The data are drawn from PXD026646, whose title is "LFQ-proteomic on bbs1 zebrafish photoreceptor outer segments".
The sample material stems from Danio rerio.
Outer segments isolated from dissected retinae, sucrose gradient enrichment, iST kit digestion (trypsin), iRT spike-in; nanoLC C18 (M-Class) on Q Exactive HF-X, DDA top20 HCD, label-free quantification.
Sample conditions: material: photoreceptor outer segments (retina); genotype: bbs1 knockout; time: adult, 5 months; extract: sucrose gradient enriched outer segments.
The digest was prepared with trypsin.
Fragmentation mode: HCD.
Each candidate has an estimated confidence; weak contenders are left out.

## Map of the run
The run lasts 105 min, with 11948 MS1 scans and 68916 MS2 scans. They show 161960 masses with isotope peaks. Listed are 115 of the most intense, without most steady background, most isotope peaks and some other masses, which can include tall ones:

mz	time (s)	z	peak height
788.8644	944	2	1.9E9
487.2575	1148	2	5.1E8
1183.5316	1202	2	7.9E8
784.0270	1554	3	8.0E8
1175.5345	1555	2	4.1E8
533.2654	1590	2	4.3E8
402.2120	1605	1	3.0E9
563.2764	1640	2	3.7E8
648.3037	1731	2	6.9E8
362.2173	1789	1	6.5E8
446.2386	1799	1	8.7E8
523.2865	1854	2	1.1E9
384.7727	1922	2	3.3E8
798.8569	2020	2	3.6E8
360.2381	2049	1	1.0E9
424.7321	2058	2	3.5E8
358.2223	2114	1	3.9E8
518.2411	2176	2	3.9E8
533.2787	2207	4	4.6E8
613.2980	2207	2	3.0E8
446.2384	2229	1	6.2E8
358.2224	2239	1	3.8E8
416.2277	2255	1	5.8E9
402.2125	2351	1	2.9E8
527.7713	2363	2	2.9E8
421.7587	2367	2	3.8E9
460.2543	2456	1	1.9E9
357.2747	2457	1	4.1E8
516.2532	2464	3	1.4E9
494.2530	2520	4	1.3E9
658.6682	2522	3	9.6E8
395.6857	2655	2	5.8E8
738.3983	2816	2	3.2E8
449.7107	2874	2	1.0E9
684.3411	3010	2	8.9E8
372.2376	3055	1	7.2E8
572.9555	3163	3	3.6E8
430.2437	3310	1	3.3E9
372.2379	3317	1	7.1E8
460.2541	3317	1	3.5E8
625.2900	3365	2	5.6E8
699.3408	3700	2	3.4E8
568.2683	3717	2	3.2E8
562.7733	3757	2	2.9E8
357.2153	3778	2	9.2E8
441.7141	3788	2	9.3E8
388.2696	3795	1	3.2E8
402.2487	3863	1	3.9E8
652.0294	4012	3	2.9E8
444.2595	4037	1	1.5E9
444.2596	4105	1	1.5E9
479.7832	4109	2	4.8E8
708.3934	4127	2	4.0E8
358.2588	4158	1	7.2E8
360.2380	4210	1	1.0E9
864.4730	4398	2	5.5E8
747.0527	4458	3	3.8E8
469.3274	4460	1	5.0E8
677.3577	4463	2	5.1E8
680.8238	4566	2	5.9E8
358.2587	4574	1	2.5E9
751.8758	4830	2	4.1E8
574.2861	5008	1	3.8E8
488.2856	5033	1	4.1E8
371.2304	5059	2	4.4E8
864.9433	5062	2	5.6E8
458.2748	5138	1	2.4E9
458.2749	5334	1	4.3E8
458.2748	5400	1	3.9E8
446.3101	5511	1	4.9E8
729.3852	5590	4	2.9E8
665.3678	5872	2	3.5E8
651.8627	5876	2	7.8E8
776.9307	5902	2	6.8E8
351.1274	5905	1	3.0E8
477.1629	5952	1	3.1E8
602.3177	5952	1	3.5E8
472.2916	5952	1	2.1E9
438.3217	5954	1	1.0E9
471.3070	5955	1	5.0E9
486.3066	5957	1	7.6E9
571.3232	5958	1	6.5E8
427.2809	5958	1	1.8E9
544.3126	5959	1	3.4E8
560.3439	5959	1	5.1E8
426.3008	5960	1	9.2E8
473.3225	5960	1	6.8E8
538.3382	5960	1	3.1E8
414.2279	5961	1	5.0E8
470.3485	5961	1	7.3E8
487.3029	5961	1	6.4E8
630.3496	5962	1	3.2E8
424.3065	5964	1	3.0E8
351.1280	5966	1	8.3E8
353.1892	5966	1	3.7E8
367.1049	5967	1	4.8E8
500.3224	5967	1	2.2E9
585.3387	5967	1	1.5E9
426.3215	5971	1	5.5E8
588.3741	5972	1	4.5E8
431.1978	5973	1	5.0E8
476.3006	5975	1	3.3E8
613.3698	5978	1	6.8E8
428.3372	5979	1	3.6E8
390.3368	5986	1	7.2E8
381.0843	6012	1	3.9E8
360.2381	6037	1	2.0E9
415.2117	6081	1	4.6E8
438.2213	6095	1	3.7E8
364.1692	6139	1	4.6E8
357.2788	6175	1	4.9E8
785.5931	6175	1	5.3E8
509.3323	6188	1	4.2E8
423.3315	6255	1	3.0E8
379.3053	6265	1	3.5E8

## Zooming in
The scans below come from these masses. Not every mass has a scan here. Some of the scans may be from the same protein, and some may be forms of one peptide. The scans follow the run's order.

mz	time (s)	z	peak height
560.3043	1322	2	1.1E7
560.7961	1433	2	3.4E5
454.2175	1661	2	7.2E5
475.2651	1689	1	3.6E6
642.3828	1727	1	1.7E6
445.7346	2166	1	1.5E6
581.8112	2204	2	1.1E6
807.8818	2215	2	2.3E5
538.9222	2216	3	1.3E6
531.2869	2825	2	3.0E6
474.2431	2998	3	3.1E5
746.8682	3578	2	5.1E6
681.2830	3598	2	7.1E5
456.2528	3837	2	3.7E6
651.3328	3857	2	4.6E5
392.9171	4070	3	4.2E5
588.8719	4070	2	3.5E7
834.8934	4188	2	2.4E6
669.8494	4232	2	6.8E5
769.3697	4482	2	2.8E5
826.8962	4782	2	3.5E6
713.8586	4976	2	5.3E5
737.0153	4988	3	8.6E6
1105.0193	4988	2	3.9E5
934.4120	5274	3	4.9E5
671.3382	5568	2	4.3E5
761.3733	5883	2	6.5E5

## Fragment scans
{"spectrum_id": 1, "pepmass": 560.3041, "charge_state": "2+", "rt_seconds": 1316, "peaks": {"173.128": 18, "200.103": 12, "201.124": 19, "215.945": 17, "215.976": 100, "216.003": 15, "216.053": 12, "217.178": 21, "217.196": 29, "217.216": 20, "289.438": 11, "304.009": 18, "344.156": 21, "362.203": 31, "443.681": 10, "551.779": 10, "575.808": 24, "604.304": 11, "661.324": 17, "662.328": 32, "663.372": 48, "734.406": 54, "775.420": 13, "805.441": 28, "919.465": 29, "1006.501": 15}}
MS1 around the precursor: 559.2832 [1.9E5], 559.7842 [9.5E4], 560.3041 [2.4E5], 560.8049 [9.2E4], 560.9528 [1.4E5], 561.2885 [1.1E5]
Identified fragments: y3 +TNK (362.203) | y6 +TTV (663.372) | y7 +A (734.406) | y8 +A (805.441) | b2 +LS (201.124) | a2 (173.128) | internal SNAA (344.156)
Peptide: LSNAATTVTNK
Confidence: 99%
Competing matches: none
From: Vesicular inhibitory amino acid transporter (slc32a1, A1L1T3)

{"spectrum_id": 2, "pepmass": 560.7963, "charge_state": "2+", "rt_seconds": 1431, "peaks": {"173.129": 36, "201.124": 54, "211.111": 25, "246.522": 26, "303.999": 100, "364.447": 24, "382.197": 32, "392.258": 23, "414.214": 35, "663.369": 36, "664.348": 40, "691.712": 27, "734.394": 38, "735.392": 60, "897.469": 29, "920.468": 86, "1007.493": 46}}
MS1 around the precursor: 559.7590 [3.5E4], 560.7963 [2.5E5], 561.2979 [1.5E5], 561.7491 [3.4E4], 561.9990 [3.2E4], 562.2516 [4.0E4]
Identified fragments: y6 (664.348) | y7 +A (735.392) | y9 +NA (920.468) | y10 +S (1007.493) | b2 +LS (201.124) | a2 (173.129)
Peptide: LSNAATTVTN(+0.98)K
Confidence: 45%
Competing matches: LSN(+0.98)AATTVTNK (prob. 35%); something else (prob. 20%)
From: Vesicular inhibitory amino acid transporter (slc32a1, A1L1T3), if the peptide is right

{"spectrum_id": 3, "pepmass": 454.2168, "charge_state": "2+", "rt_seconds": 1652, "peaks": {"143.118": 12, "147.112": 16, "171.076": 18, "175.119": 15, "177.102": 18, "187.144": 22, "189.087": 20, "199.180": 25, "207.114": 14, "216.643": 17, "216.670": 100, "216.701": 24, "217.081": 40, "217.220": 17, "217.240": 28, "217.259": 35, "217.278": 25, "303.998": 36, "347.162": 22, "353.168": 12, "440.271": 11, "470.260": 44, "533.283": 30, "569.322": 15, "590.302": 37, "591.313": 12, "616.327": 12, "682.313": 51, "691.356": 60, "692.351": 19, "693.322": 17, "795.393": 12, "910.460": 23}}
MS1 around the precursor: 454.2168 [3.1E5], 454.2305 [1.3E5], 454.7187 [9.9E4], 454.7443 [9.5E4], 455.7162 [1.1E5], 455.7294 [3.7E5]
Identified fragments: y1 +R (175.119) | y4 +PFN (533.283) | y5 +G (590.302) | y6 +T (691.356) | b2 +TD (217.081) | a2 (189.087)
Peptide: TDTGPFNR
Confidence: 85%
Competing matches: something else (prob. 15%)
From: Tropomodulin-2 isoform X1 (tmod2, A0AB32T8L0)

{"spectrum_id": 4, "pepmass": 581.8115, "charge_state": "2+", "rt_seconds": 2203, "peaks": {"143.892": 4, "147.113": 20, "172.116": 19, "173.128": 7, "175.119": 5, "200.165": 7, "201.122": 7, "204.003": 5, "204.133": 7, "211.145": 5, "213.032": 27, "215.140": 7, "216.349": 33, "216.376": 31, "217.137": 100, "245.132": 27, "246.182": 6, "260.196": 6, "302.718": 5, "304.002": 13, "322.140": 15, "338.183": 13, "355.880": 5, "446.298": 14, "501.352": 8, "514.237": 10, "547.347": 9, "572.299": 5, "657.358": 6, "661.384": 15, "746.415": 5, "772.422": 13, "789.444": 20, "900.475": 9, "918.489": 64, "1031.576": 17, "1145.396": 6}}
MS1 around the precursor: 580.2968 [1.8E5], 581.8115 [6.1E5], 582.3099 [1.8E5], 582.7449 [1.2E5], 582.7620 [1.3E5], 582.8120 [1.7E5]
Identified fragments: y1 +K (147.113) | y2 +V (246.182) | y4 +SI (446.298) | y5 +T (547.347) | y6 +N (661.384) | y7 +Q (789.444) | y8 +E (918.489) | y9 +L (1031.576) | b2 +ML (245.132) | y7-NH3 (772.422) | y8-H2O (900.475) | a2 (217.137) | internal SI-CO (173.128) | internal SI (201.122)
Peptide: MLEQNTSIVK
Confidence: 99%
Competing matches: none
From: Tropomodulin-2 isoform X1 (tmod2, A0AB32T8L0)

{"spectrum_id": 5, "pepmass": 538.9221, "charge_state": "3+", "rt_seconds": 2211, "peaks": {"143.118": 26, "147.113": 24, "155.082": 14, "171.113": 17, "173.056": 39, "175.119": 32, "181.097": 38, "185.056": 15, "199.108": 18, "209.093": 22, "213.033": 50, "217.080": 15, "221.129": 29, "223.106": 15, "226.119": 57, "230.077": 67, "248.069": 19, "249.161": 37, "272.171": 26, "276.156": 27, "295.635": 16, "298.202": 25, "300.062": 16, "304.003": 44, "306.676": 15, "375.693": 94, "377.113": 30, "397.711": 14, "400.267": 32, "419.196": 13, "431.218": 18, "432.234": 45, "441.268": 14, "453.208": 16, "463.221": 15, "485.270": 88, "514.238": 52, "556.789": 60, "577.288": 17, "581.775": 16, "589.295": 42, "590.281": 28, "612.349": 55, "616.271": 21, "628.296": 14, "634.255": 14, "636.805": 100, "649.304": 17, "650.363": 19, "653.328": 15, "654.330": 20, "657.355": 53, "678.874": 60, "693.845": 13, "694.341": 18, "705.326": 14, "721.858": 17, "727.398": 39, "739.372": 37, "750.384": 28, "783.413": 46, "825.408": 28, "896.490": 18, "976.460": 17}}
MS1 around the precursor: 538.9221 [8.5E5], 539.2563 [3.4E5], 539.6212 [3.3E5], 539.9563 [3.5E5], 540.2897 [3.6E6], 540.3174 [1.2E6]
Identified fragments: y1 +R (175.119) | y2 +P (272.171) | y3 +K (400.267) | y5 +PD (612.349) | y5 2+ (306.676) | y7 +GN (783.413) | y8 +I (896.490) | y10 2+ +SE (556.789) | y11 2+ +C(+57.02) (636.805) | y13 2+ +GL (721.858) | b2 +DG (173.056) | b3 +G (230.077) | y11-NH3 2+ (628.296) | internal C(+57.02)SE (377.113)
Peptide: DGGLC(+57.02)SEIGNPDKPR
Confidence: 99%
Competing matches: none
From: Vesicular inhibitory amino acid transporter (slc32a1, A1L1T3)

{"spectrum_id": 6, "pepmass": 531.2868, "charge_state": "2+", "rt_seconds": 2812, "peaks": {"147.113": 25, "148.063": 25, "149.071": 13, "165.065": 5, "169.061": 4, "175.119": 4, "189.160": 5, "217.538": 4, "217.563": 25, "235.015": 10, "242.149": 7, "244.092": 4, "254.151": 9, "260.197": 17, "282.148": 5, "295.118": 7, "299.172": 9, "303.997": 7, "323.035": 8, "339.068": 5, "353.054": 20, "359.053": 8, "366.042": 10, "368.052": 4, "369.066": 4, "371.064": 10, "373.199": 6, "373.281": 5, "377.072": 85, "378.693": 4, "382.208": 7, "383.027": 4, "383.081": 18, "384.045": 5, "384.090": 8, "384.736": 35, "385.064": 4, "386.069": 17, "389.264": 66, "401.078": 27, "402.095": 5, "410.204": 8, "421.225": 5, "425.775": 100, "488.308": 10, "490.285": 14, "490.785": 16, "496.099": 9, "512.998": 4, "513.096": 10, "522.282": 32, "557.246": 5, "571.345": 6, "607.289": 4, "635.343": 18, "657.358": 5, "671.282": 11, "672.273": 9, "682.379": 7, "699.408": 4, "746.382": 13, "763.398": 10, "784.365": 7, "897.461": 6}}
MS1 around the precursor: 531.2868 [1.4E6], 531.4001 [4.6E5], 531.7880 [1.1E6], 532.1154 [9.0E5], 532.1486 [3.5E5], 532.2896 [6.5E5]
Identified fragments: y1 +K (147.113) | y2 +L (260.197) | y3 +I (373.281) | y4 +D (488.308) | y5 +M(+15.99) (635.343) | y6 +Q (763.398) | y6 2+ (382.208) | b3 +QGL (299.172) | y5-CH4SO (571.345) | y6-CH4SO (699.408) | y6-NH3 (746.382) | y6-H2O 2+ (373.199) | b2-NH3 (169.061) | b3-NH3 (282.148) | b4-NH3 (410.204) | b6-H2O (671.282) | b6-NH3 (672.273) | b7-H2O (784.365) | p-H2O 2+ (522.282)
Peptide: QGLQM(+15.99)DILK
Confidence: 99%
Competing matches: none
From: Vesicular inhibitory amino acid transporter (slc32a1, A1L1T3)

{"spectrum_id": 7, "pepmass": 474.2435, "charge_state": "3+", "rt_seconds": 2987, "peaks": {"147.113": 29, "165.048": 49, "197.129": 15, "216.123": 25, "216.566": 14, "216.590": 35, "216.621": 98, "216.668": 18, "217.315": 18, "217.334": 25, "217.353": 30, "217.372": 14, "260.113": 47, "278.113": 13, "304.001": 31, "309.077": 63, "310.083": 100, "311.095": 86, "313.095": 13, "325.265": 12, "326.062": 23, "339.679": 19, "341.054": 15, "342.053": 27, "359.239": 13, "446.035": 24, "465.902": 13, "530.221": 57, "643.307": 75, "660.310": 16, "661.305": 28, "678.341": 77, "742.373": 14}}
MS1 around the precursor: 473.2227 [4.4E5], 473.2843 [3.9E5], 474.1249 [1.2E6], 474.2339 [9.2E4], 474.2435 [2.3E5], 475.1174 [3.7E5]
Identified fragments: y1 +K (147.113) | y6 (678.341) | y6 2+ (339.679) | b4 (530.221) | b5 +I (643.307) | b6 +V (742.373)
Peptide: EREDIVPFTGEK as its M+1 isotope
Confidence: 70%
Competing matches: something else (prob. 30%)
From: Tropomodulin-2 isoform X1 (tmod2, A0AB32T8L0), if the peptide is right

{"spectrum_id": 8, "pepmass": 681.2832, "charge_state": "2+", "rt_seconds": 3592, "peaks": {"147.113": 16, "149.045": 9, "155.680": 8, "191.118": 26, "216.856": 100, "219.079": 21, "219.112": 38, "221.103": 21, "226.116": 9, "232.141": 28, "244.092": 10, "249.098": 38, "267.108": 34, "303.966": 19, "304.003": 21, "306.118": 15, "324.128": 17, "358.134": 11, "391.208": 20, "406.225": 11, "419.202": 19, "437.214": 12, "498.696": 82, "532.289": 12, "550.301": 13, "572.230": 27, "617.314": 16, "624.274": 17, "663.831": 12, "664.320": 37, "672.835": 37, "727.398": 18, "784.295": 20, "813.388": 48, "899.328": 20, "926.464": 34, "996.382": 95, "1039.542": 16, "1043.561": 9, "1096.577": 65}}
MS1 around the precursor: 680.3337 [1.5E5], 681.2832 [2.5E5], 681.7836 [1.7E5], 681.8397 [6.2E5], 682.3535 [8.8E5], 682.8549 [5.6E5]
Identified fragments: y2 +GR (232.141) | y6 (624.274) | y7 +C(+57.02) (784.295) | y8 +D (899.328) | y9 +P (996.382) | y9 2+ (498.696) | y10 2+ +F (572.230) | b2 +AF (219.112) | a2 (191.118)
Peptide: AFFPDC(+57.02)YGGDGR
Confidence: 99%
Competing matches: none
From: Vesicular inhibitory amino acid transporter (slc32a1, A1L1T3)

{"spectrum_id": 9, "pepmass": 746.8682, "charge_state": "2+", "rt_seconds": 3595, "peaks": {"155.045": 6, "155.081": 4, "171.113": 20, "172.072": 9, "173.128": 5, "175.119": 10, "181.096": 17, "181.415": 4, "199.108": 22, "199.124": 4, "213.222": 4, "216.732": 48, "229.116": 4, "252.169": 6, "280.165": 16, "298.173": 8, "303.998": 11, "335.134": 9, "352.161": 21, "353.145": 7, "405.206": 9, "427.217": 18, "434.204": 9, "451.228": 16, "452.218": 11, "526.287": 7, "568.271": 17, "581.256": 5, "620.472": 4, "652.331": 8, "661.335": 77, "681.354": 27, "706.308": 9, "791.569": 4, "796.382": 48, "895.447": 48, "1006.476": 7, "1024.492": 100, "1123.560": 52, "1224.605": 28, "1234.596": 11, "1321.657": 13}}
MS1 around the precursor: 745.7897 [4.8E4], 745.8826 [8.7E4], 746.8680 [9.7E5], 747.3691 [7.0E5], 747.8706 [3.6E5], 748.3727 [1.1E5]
Identified fragments: y1 +R (175.119) | y3 +TE (405.206) | y4 +Y (568.271) | y5 +L (681.354) | y6 +D (796.382) | y7 +V (895.447) | y8 +E (1024.492) | y9 +V (1123.560) | y10 +T (1224.605) | y11 +P (1321.657) | y11 2+ (661.335) | b2 +GN (172.072) | y8-H2O (1006.476) | y11-H2O 2+ (652.331) | b2-NH3 (155.045) | b4-H2O (352.161) | b4-NH3 (353.145) | b5-H2O (451.228) | b5-NH3 (452.218) | b6-NH3 (581.256) | internal PT-CO (171.113) | internal PT-H2O (181.096) | internal PT (199.108) | internal VE (229.116) | internal PTV-H2O (280.165) | internal PTV (298.173) | internal PTVE (427.217) | internal PTVEV (526.287)
Peptide: GNPTVEVDLYTER
Confidence: 99%
Competing matches: none
From: phosphopyruvate hydratase (eno1b, Q6PC89)

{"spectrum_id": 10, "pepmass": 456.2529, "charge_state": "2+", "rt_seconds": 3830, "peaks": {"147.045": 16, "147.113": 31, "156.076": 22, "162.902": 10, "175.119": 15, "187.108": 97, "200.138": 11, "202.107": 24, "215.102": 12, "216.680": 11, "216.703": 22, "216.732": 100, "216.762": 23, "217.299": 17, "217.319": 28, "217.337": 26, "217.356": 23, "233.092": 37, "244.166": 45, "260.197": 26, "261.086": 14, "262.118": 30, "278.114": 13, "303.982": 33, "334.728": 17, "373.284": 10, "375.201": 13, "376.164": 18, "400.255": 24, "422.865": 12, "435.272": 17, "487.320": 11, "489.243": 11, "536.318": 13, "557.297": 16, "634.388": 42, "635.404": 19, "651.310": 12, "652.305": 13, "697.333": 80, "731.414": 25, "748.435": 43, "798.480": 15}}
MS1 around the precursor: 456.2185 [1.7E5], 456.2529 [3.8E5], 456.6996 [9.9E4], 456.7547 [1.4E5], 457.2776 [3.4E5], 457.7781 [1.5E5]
Identified fragments: y1 +K (147.113) | y2 +I (260.197) | y3 +I (373.284) | y4 +N (487.320) | y4 2+ (244.166) | y5 +F (634.388) | y6 +N (748.435) | b2 +YN (278.114) | b5 +FNI (652.305) | y6-NH3 (731.414) | b2-NH3 (261.086) | internal FNI (375.201) | internal NFN (376.164) | internal NFNI (489.243)
Peptide: YNFNIIK
Confidence: 99%
Competing matches: none
From: Peripherin 2-like b (prph2lb, A9JRF5)

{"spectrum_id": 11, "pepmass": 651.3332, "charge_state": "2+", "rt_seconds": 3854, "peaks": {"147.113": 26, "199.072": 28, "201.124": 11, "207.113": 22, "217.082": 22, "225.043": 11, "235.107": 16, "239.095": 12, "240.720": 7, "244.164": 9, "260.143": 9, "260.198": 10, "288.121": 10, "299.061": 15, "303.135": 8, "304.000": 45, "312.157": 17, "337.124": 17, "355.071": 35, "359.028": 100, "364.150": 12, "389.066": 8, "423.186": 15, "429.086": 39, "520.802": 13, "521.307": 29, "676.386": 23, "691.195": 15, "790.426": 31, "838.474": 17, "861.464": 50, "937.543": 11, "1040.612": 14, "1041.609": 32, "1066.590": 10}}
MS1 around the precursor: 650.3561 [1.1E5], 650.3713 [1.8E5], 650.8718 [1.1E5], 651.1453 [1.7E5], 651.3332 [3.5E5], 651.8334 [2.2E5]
Identified fragments: y1 +K (147.113) | y2 +L (260.198) | y6 (676.386) | y7 +N (790.426) | y8 +A (861.464) | b3 +(-17.03)-QLS (312.157) | b2-H2O (207.113) | b4-H2O (423.186) | internal SEA (288.121)
Peptide: (-17.03)-QLSEANSDTILK
Confidence: 99%
Competing matches: none
From: ATP synthase F(0) complex subunit e, mitochondrial (atp5mea, A7YY99)

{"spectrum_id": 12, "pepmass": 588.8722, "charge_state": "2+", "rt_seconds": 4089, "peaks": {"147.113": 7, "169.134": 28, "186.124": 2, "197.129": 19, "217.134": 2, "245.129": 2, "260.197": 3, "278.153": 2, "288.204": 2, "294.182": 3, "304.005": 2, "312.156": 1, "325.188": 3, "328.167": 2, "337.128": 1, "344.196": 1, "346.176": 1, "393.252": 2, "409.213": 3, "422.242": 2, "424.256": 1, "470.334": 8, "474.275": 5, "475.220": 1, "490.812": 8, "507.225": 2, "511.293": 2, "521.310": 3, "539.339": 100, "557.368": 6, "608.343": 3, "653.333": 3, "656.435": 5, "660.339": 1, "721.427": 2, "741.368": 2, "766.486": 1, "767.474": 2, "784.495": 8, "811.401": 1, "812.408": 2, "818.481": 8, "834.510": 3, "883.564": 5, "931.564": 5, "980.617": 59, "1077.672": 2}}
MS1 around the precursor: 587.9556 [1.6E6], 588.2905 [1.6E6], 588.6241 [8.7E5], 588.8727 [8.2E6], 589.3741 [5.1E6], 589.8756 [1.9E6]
Identified fragments: y1 +K (147.113) | y2 +I (260.197) | y4 +PL (470.334) | y5 +S (557.368) | y6 +V (656.435) | y7 +Q (784.495) | y8 +V (883.564) | y9 +P (980.617) | y9 2+ (490.812) | y10 +P (1077.672) | y10 2+ (539.339) | b2 +VP (197.129) | b3 +P (294.182) | b4 +V (393.252) | b5 +Q (521.310) | y7-H2O (766.486) | y7-NH3 (767.474) | a2 (169.134) | internal PVQ (325.188) | internal PPVQ (422.242) | internal PVQV (424.256) | internal PVQVS (511.293) | internal PPVQVS (608.343)
Peptide: VPPVQVSPLIK
Confidence: 99%
Competing matches: none
From: ATP synthase F(0) complex subunit e, mitochondrial (atp5mea, A7YY99)

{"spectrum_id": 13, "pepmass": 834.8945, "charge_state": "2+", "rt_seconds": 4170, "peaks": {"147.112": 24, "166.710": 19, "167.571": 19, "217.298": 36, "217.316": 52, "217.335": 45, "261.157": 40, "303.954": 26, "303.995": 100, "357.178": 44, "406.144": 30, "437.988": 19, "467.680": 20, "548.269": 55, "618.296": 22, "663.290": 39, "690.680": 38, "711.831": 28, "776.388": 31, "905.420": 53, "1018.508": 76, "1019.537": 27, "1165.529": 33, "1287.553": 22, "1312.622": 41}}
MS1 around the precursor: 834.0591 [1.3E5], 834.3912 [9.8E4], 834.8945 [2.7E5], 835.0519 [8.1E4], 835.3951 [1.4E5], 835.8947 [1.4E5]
Identified fragments: y1 +K (147.112) | y2 +N (261.157) | y5 +GTE (548.269) | y6 +D (663.290) | y7 +L (776.388) | y8 +E (905.420) | y9 +L (1018.508) | y10 +M(+15.99) (1165.529) | y11 +F (1312.622) | b3 +IDQ (357.178) | y12-H2O 2+ (711.831)
Peptide: IDQFM(+15.99)LELDGTENK
Confidence: 99%
Competing matches: none
From: phosphopyruvate hydratase (eno1b, Q6PC89)

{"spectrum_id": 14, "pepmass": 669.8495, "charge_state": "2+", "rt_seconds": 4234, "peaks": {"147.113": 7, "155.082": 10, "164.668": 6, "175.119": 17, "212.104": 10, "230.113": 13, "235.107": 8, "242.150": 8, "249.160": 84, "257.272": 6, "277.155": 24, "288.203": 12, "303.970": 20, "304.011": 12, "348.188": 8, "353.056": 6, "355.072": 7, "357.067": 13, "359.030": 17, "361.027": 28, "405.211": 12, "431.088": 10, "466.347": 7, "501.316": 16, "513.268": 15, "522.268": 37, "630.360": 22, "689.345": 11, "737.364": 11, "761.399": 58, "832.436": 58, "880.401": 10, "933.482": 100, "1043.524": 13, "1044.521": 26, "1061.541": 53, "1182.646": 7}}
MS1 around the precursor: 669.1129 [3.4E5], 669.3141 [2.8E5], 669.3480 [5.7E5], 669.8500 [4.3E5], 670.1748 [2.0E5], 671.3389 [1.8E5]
Identified fragments: y1 +R (175.119) | y2 +L (288.203) | y4 +NV (501.316) | y5 +E (630.360) | y6 +M (761.399) | y7 +A (832.436) | y8 +T (933.482) | y9 +Q (1061.541) | b2 +YL (277.155) | b3 +Q (405.211) | y9-H2O (1043.524) | y9-NH3 (1044.521) | y9-H2O 2+ (522.268) | a2 (249.160) | internal QT-H2O (212.104) | internal QT (230.113) | internal LQ (242.150)
Peptide: YLQTAMENVLR as its M+1 isotope
Confidence: 99%
Competing matches: none
From: Peripherin 2-like b (prph2lb, A9JRF5)

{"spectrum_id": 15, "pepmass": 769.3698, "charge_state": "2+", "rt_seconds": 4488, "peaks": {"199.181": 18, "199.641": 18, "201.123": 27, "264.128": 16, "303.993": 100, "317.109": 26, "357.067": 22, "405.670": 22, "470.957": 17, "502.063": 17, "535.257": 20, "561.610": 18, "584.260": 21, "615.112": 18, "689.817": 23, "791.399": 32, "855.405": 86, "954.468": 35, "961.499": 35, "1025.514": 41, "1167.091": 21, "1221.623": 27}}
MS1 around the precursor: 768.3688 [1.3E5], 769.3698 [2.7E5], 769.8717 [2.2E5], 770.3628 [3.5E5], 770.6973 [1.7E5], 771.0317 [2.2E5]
Identified fragments: y7 (855.405) | y8 +V (954.468) | y9 +A (1025.514) | y11 +PV (1221.623) | b3 +SND (317.109) | b6 +PVA (584.260) | y7-CH4SO (791.399)
Peptide: SNDPVAVAFSDM(+15.99)LR
Confidence: 90%
Competing matches: none
From: Tropomodulin-2 isoform X1 (tmod2, A0AB32T8L0)

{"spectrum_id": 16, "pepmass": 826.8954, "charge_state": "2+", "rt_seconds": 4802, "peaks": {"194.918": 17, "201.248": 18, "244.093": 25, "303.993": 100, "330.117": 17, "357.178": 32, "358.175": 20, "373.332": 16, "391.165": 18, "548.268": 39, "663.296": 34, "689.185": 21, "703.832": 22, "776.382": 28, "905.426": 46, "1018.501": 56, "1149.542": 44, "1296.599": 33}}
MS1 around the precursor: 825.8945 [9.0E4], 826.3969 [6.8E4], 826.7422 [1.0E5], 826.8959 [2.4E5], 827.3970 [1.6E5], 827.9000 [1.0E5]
Compared with scan 13, this peptide measures about 16.00 Da lighter. Recurring here: that scan's b3, y5, y6, y7, y8 and y9. Shifted by that mass: scan 13's y10 to 1149.542, y11 to 1296.599.
Identified fragments: y5 (548.268) | y6 +D (663.296) | y7 +L (776.382) | y8 +E (905.426) | y9 +L (1018.501) | y10 +M (1149.542) | y11 +F (1296.599) | b3 +IDQ (357.178) | y12-H2O 2+ (703.832) | internal DQ (244.093) | internal DQF (391.165)
Peptide: IDQFMLELDGTENK
Confidence: 99%
Competing matches: none
From: phosphopyruvate hydratase (eno1b, Q6PC89)

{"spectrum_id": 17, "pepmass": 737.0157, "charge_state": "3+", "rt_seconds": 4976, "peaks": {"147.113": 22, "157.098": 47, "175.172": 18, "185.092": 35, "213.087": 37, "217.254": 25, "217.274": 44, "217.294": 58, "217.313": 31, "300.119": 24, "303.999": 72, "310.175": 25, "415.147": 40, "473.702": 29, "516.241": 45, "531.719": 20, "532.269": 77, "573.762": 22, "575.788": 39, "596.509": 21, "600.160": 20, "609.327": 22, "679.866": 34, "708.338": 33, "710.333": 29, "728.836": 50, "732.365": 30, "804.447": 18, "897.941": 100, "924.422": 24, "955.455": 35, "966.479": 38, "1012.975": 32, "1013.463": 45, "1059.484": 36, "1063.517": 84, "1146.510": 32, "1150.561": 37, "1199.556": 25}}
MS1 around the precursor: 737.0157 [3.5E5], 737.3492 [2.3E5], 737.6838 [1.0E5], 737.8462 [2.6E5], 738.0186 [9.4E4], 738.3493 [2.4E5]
Identified fragments: y1 +K (147.113) | y2 +Y (310.175) | y5 +ADL (609.327) | y8 +DEL (966.479) | y9 +P (1063.517) | y9 2+ (532.269) | y10 +S (1150.561) | y10 2+ (575.788) | y15 2+ (897.941) | y16 2+ +D (955.455) | y17 2+ +D (1012.975) | b2 +SP (185.092) | b3 +D (300.119) | b4 +D (415.147) | b8 2+ (473.702) | b9 +I (1059.484) | b10 +S (1146.510) | b10 2+ (573.762) | a2 (157.098) | internal PD (213.087) | internal PDRYIS (732.365)
Peptide: SPDDPDRYISPDELADLYK
Confidence: 99%
Competing matches: none
From: phosphopyruvate hydratase (eno1b, Q6PC89)

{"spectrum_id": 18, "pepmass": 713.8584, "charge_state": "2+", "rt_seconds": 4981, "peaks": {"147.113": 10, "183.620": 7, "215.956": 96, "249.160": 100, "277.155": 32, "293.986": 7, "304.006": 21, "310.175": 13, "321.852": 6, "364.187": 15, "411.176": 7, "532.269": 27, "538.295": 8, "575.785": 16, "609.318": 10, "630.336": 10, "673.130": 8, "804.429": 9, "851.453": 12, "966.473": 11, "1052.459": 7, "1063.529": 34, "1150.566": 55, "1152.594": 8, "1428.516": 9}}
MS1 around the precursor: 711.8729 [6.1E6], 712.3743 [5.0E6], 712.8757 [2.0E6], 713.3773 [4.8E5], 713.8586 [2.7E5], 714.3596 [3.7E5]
Relative to scan 17, the neutral mass is about 782.32 Da lighter. Recurring here: that scan's y1, y2, y5, y8, y9, y9 2+, y10 and y10 2+. Shifted by that mass: scan 17's b9 to 277.155 (b2 here), b10 to 364.187 (b3 here).
Identified fragments: y1 +K (147.113) | y2 +Y (310.175) | y4 +DL (538.295) | y5 +A (609.318) | y7 +EL (851.453) | y8 +D (966.473) | y9 +P (1063.529) | y9 2+ (532.269) | y10 +S (1150.566) | y10 2+ (575.785) | b2 +YI (277.155) | b3 +S (364.187) | a2 (249.160)
Peptide: YISPDELADLYK
Confidence: 99%
Competing matches: none
From: phosphopyruvate hydratase (eno1b, Q6PC89)

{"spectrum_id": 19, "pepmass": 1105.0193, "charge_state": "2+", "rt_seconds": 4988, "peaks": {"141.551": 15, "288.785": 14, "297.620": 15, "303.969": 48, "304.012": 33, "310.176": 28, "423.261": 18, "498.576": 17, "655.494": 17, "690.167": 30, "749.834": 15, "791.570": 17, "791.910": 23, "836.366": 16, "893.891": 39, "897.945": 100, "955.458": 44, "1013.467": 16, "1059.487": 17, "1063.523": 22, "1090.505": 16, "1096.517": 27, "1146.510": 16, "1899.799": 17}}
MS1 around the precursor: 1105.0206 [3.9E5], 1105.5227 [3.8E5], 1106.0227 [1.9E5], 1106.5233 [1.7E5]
Same neutral mass as scan 17, in a different charge state and at about the same time. Recurring here: that scan's b9, b10, y2, y9, y15 2+ and y16 2+.
Identified fragments: y2 +YK (310.176) | y3 +L (423.261) | y9 (1063.523) | y13 2+ (791.910) | y15 2+ +PD (897.945) | y16 2+ +D (955.458) | b9 (1059.487) | b10 +S (1146.510) | b15 2+ (836.366) | b16 2+ +D (893.891) | p-NH3 2+ (1096.517)
Peptide: SPDDPDRYISPDELADLYK
Confidence: 90%
Competing matches: none
From: phosphopyruvate hydratase (eno1b, Q6PC89)

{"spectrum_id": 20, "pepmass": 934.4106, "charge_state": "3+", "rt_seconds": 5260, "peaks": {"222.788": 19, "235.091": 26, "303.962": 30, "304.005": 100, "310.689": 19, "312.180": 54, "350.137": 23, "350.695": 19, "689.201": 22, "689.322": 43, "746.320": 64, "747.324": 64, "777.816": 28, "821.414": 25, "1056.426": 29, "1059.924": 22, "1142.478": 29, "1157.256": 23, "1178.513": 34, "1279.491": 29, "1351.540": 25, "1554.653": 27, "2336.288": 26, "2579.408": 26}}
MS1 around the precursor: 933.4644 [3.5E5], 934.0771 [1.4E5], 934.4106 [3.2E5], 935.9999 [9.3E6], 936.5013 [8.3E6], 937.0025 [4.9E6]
Identified fragments: y2 +HR (312.180) | y10 (1279.491) | y13 +GFA (1554.653) | y13 2+ (777.816) | y18 2+ (1056.426) | y20 2+ +AT (1142.478)
Peptide: LGFQAATDEEALGFAAC(+57.02)DDLDYDHR as its M+1 isotope
Confidence: 60%
Competing matches: something else (prob. 40%)
From: Vesicular inhibitory amino acid transporter (slc32a1, A1L1T3), if the peptide is right

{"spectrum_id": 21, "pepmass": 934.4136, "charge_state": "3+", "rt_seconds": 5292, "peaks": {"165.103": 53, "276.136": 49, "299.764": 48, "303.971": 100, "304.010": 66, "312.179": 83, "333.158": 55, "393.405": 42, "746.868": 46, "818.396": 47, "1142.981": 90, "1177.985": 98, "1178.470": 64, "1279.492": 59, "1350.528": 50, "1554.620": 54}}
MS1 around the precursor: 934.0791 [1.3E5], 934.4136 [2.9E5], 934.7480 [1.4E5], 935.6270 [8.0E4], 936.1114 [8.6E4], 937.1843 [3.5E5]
Identified fragments: y2 +HR (312.179) | y10 (1279.492) | y11 +A (1350.528) | y13 +GF (1554.620) | y21 2+ (1177.985)
Peptide: LGFQAATDEEALGFAAC(+57.02)DDLDYDHR as its M+1 isotope
Confidence: 60%
Competing matches: something else (prob. 40%)
From: Vesicular inhibitory amino acid transporter (slc32a1, A1L1T3), if the peptide is right

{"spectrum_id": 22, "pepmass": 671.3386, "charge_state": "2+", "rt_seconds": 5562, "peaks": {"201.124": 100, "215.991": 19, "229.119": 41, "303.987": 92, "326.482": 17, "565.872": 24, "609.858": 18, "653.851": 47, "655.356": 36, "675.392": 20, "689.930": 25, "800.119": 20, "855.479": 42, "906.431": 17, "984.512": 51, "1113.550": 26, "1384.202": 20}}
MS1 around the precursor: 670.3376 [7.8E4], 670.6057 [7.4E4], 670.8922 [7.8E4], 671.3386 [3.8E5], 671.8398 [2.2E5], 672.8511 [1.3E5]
Identified fragments: y5 (655.356) | y7 +SL (855.479) | y8 +E (984.512) | y9 +E (1113.550) | b2 +DL (229.119) | a2 (201.124)
Peptide: DLEESLYFGLR
Confidence: 90%
Competing matches: none
From: Peripherin 2-like b (prph2lb, A9JRF5)

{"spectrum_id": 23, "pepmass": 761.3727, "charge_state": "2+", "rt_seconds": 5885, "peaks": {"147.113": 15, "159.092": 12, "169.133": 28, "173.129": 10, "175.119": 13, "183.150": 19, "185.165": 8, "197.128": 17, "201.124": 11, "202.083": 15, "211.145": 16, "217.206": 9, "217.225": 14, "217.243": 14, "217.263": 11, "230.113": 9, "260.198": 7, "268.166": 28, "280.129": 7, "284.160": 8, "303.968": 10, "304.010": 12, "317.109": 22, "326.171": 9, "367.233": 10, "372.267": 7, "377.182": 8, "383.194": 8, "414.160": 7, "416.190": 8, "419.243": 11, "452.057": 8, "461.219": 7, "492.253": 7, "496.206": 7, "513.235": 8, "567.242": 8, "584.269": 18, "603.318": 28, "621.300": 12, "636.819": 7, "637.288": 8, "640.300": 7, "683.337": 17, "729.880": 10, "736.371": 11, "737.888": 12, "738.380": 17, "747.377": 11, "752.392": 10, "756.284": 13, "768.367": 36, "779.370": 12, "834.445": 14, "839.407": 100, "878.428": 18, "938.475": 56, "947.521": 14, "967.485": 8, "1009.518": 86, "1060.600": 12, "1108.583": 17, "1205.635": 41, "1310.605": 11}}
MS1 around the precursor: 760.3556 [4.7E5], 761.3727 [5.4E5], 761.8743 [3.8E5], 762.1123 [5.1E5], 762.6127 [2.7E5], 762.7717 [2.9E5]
Relative to scan 15, this peptide measures about 15.99 Da lighter. Shared peaks include scan 15's b3 and b6. Moved by the same mass: scan 15's y7 to 839.407, y8 to 938.475, y9 to 1009.518, y11 to 1205.635.
Identified fragments: y1 +R (175.119) | y3 +ML (419.243) | y5 +SD (621.300) | y6 +F (768.367) | y7 +A (839.407) | y8 +V (938.475) | y9 +A (1009.518) | y10 +V (1108.583) | y11 +P (1205.635) | y11 2+ (603.318) | b2 +SN (202.083) | b3 +D (317.109) | b4 +P (414.160) | b5 +V (513.235) | b6 +A (584.269) | b7 +V (683.337) | b5-NH3 (496.206) | b6-NH3 (567.242) | b8-H2O (736.371) | internal PV-CO (169.133) | internal PV (197.128) | internal PVA (268.166) | internal PVAV (367.233) | internal DPVA (383.194)
Peptide: SNDPVAVAFSDMLR
Confidence: 99%
Competing matches: none
From: Tropomodulin-2 isoform X1 (tmod2, A0AB32T8L0)

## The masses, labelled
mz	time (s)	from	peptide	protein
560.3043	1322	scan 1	LSNAATTVTNK	slc32a1
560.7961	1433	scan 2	LSNAATTVTN(+0.98)K (only a guess)	slc32a1, if the peptide is right
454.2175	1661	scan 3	TDTGPFNR	tmod2
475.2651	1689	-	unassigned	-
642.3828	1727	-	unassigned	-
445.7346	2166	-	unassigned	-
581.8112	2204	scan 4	MLEQNTSIVK	tmod2
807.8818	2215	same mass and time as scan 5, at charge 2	DGGLC(+57.02)SEIGNPDKPR	slc32a1
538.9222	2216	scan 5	DGGLC(+57.02)SEIGNPDKPR	slc32a1
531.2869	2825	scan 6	QGLQM(+15.99)DILK	slc32a1
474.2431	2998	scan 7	EREDIVPFTGEK as its M+1 isotope (uncertain)	tmod2, if the peptide is right
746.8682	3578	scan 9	GNPTVEVDLYTER	eno1b
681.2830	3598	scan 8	AFFPDC(+57.02)YGGDGR	slc32a1
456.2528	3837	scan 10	YNFNIIK	prph2lb
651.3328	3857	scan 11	(-17.03)-QLSEANSDTILK	atp5mea
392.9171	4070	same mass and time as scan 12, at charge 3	VPPVQVSPLIK	atp5mea
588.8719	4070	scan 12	VPPVQVSPLIK	atp5mea
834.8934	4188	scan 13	IDQFM(+15.99)LELDGTENK	eno1b
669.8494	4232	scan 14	YLQTAMENVLR as its M+1 isotope	prph2lb
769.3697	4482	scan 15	SNDPVAVAFSDM(+15.99)LR	tmod2
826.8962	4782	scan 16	IDQFMLELDGTENK	eno1b
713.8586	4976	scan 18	YISPDELADLYK	eno1b
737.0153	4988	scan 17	SPDDPDRYISPDELADLYK	eno1b
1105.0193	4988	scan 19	SPDDPDRYISPDELADLYK	eno1b
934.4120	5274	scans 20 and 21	LGFQAATDEEALGFAAC(+57.02)DDLDYDHR as its M+1 isotope (uncertain)	slc32a1, if the peptide is right
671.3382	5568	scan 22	DLEESLYFGLR	prph2lb
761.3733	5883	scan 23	SNDPVAVAFSDMLR	tmod2

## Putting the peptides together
- Scans 1, 5, 6 and 8: 4 peptides of Vesicular inhibitory amino acid transporter (slc32a1, A1L1T3). These scans cover residues 13-23, 60-68, 106-120 and 421-432 of its 530 residues. Scans 2, 20 and 21 may belong here too.
- Scans 3, 4, 15 and 23: 3 peptides of Tropomodulin-2 isoform X1 (tmod2, A0AB32T8L0). These scans cover residues 59-66, 232-245 and 301-310 of its 354 residues. Scan 7 may belong here too.
- Scans 9, 13, 16, 17, 18 and 19: 4 peptides of phosphopyruvate hydratase (eno1b, Q6PC89). These scans cover residues 16-28, 90-103 and 263-281 of its 433 residues.
- Scans 10, 14 and 22: 3 peptides of Peripherin 2-like b (prph2lb, A9JRF5). These scans cover residues 124-134, 284-294 and 317-323 of its 359 residues.
- Scans 11 and 12: 2 peptides of ATP synthase F(0) complex subunit e, mitochondrial (atp5mea, A7YY99). These scans cover residues 2-12 and 60-71 of its 71 residues.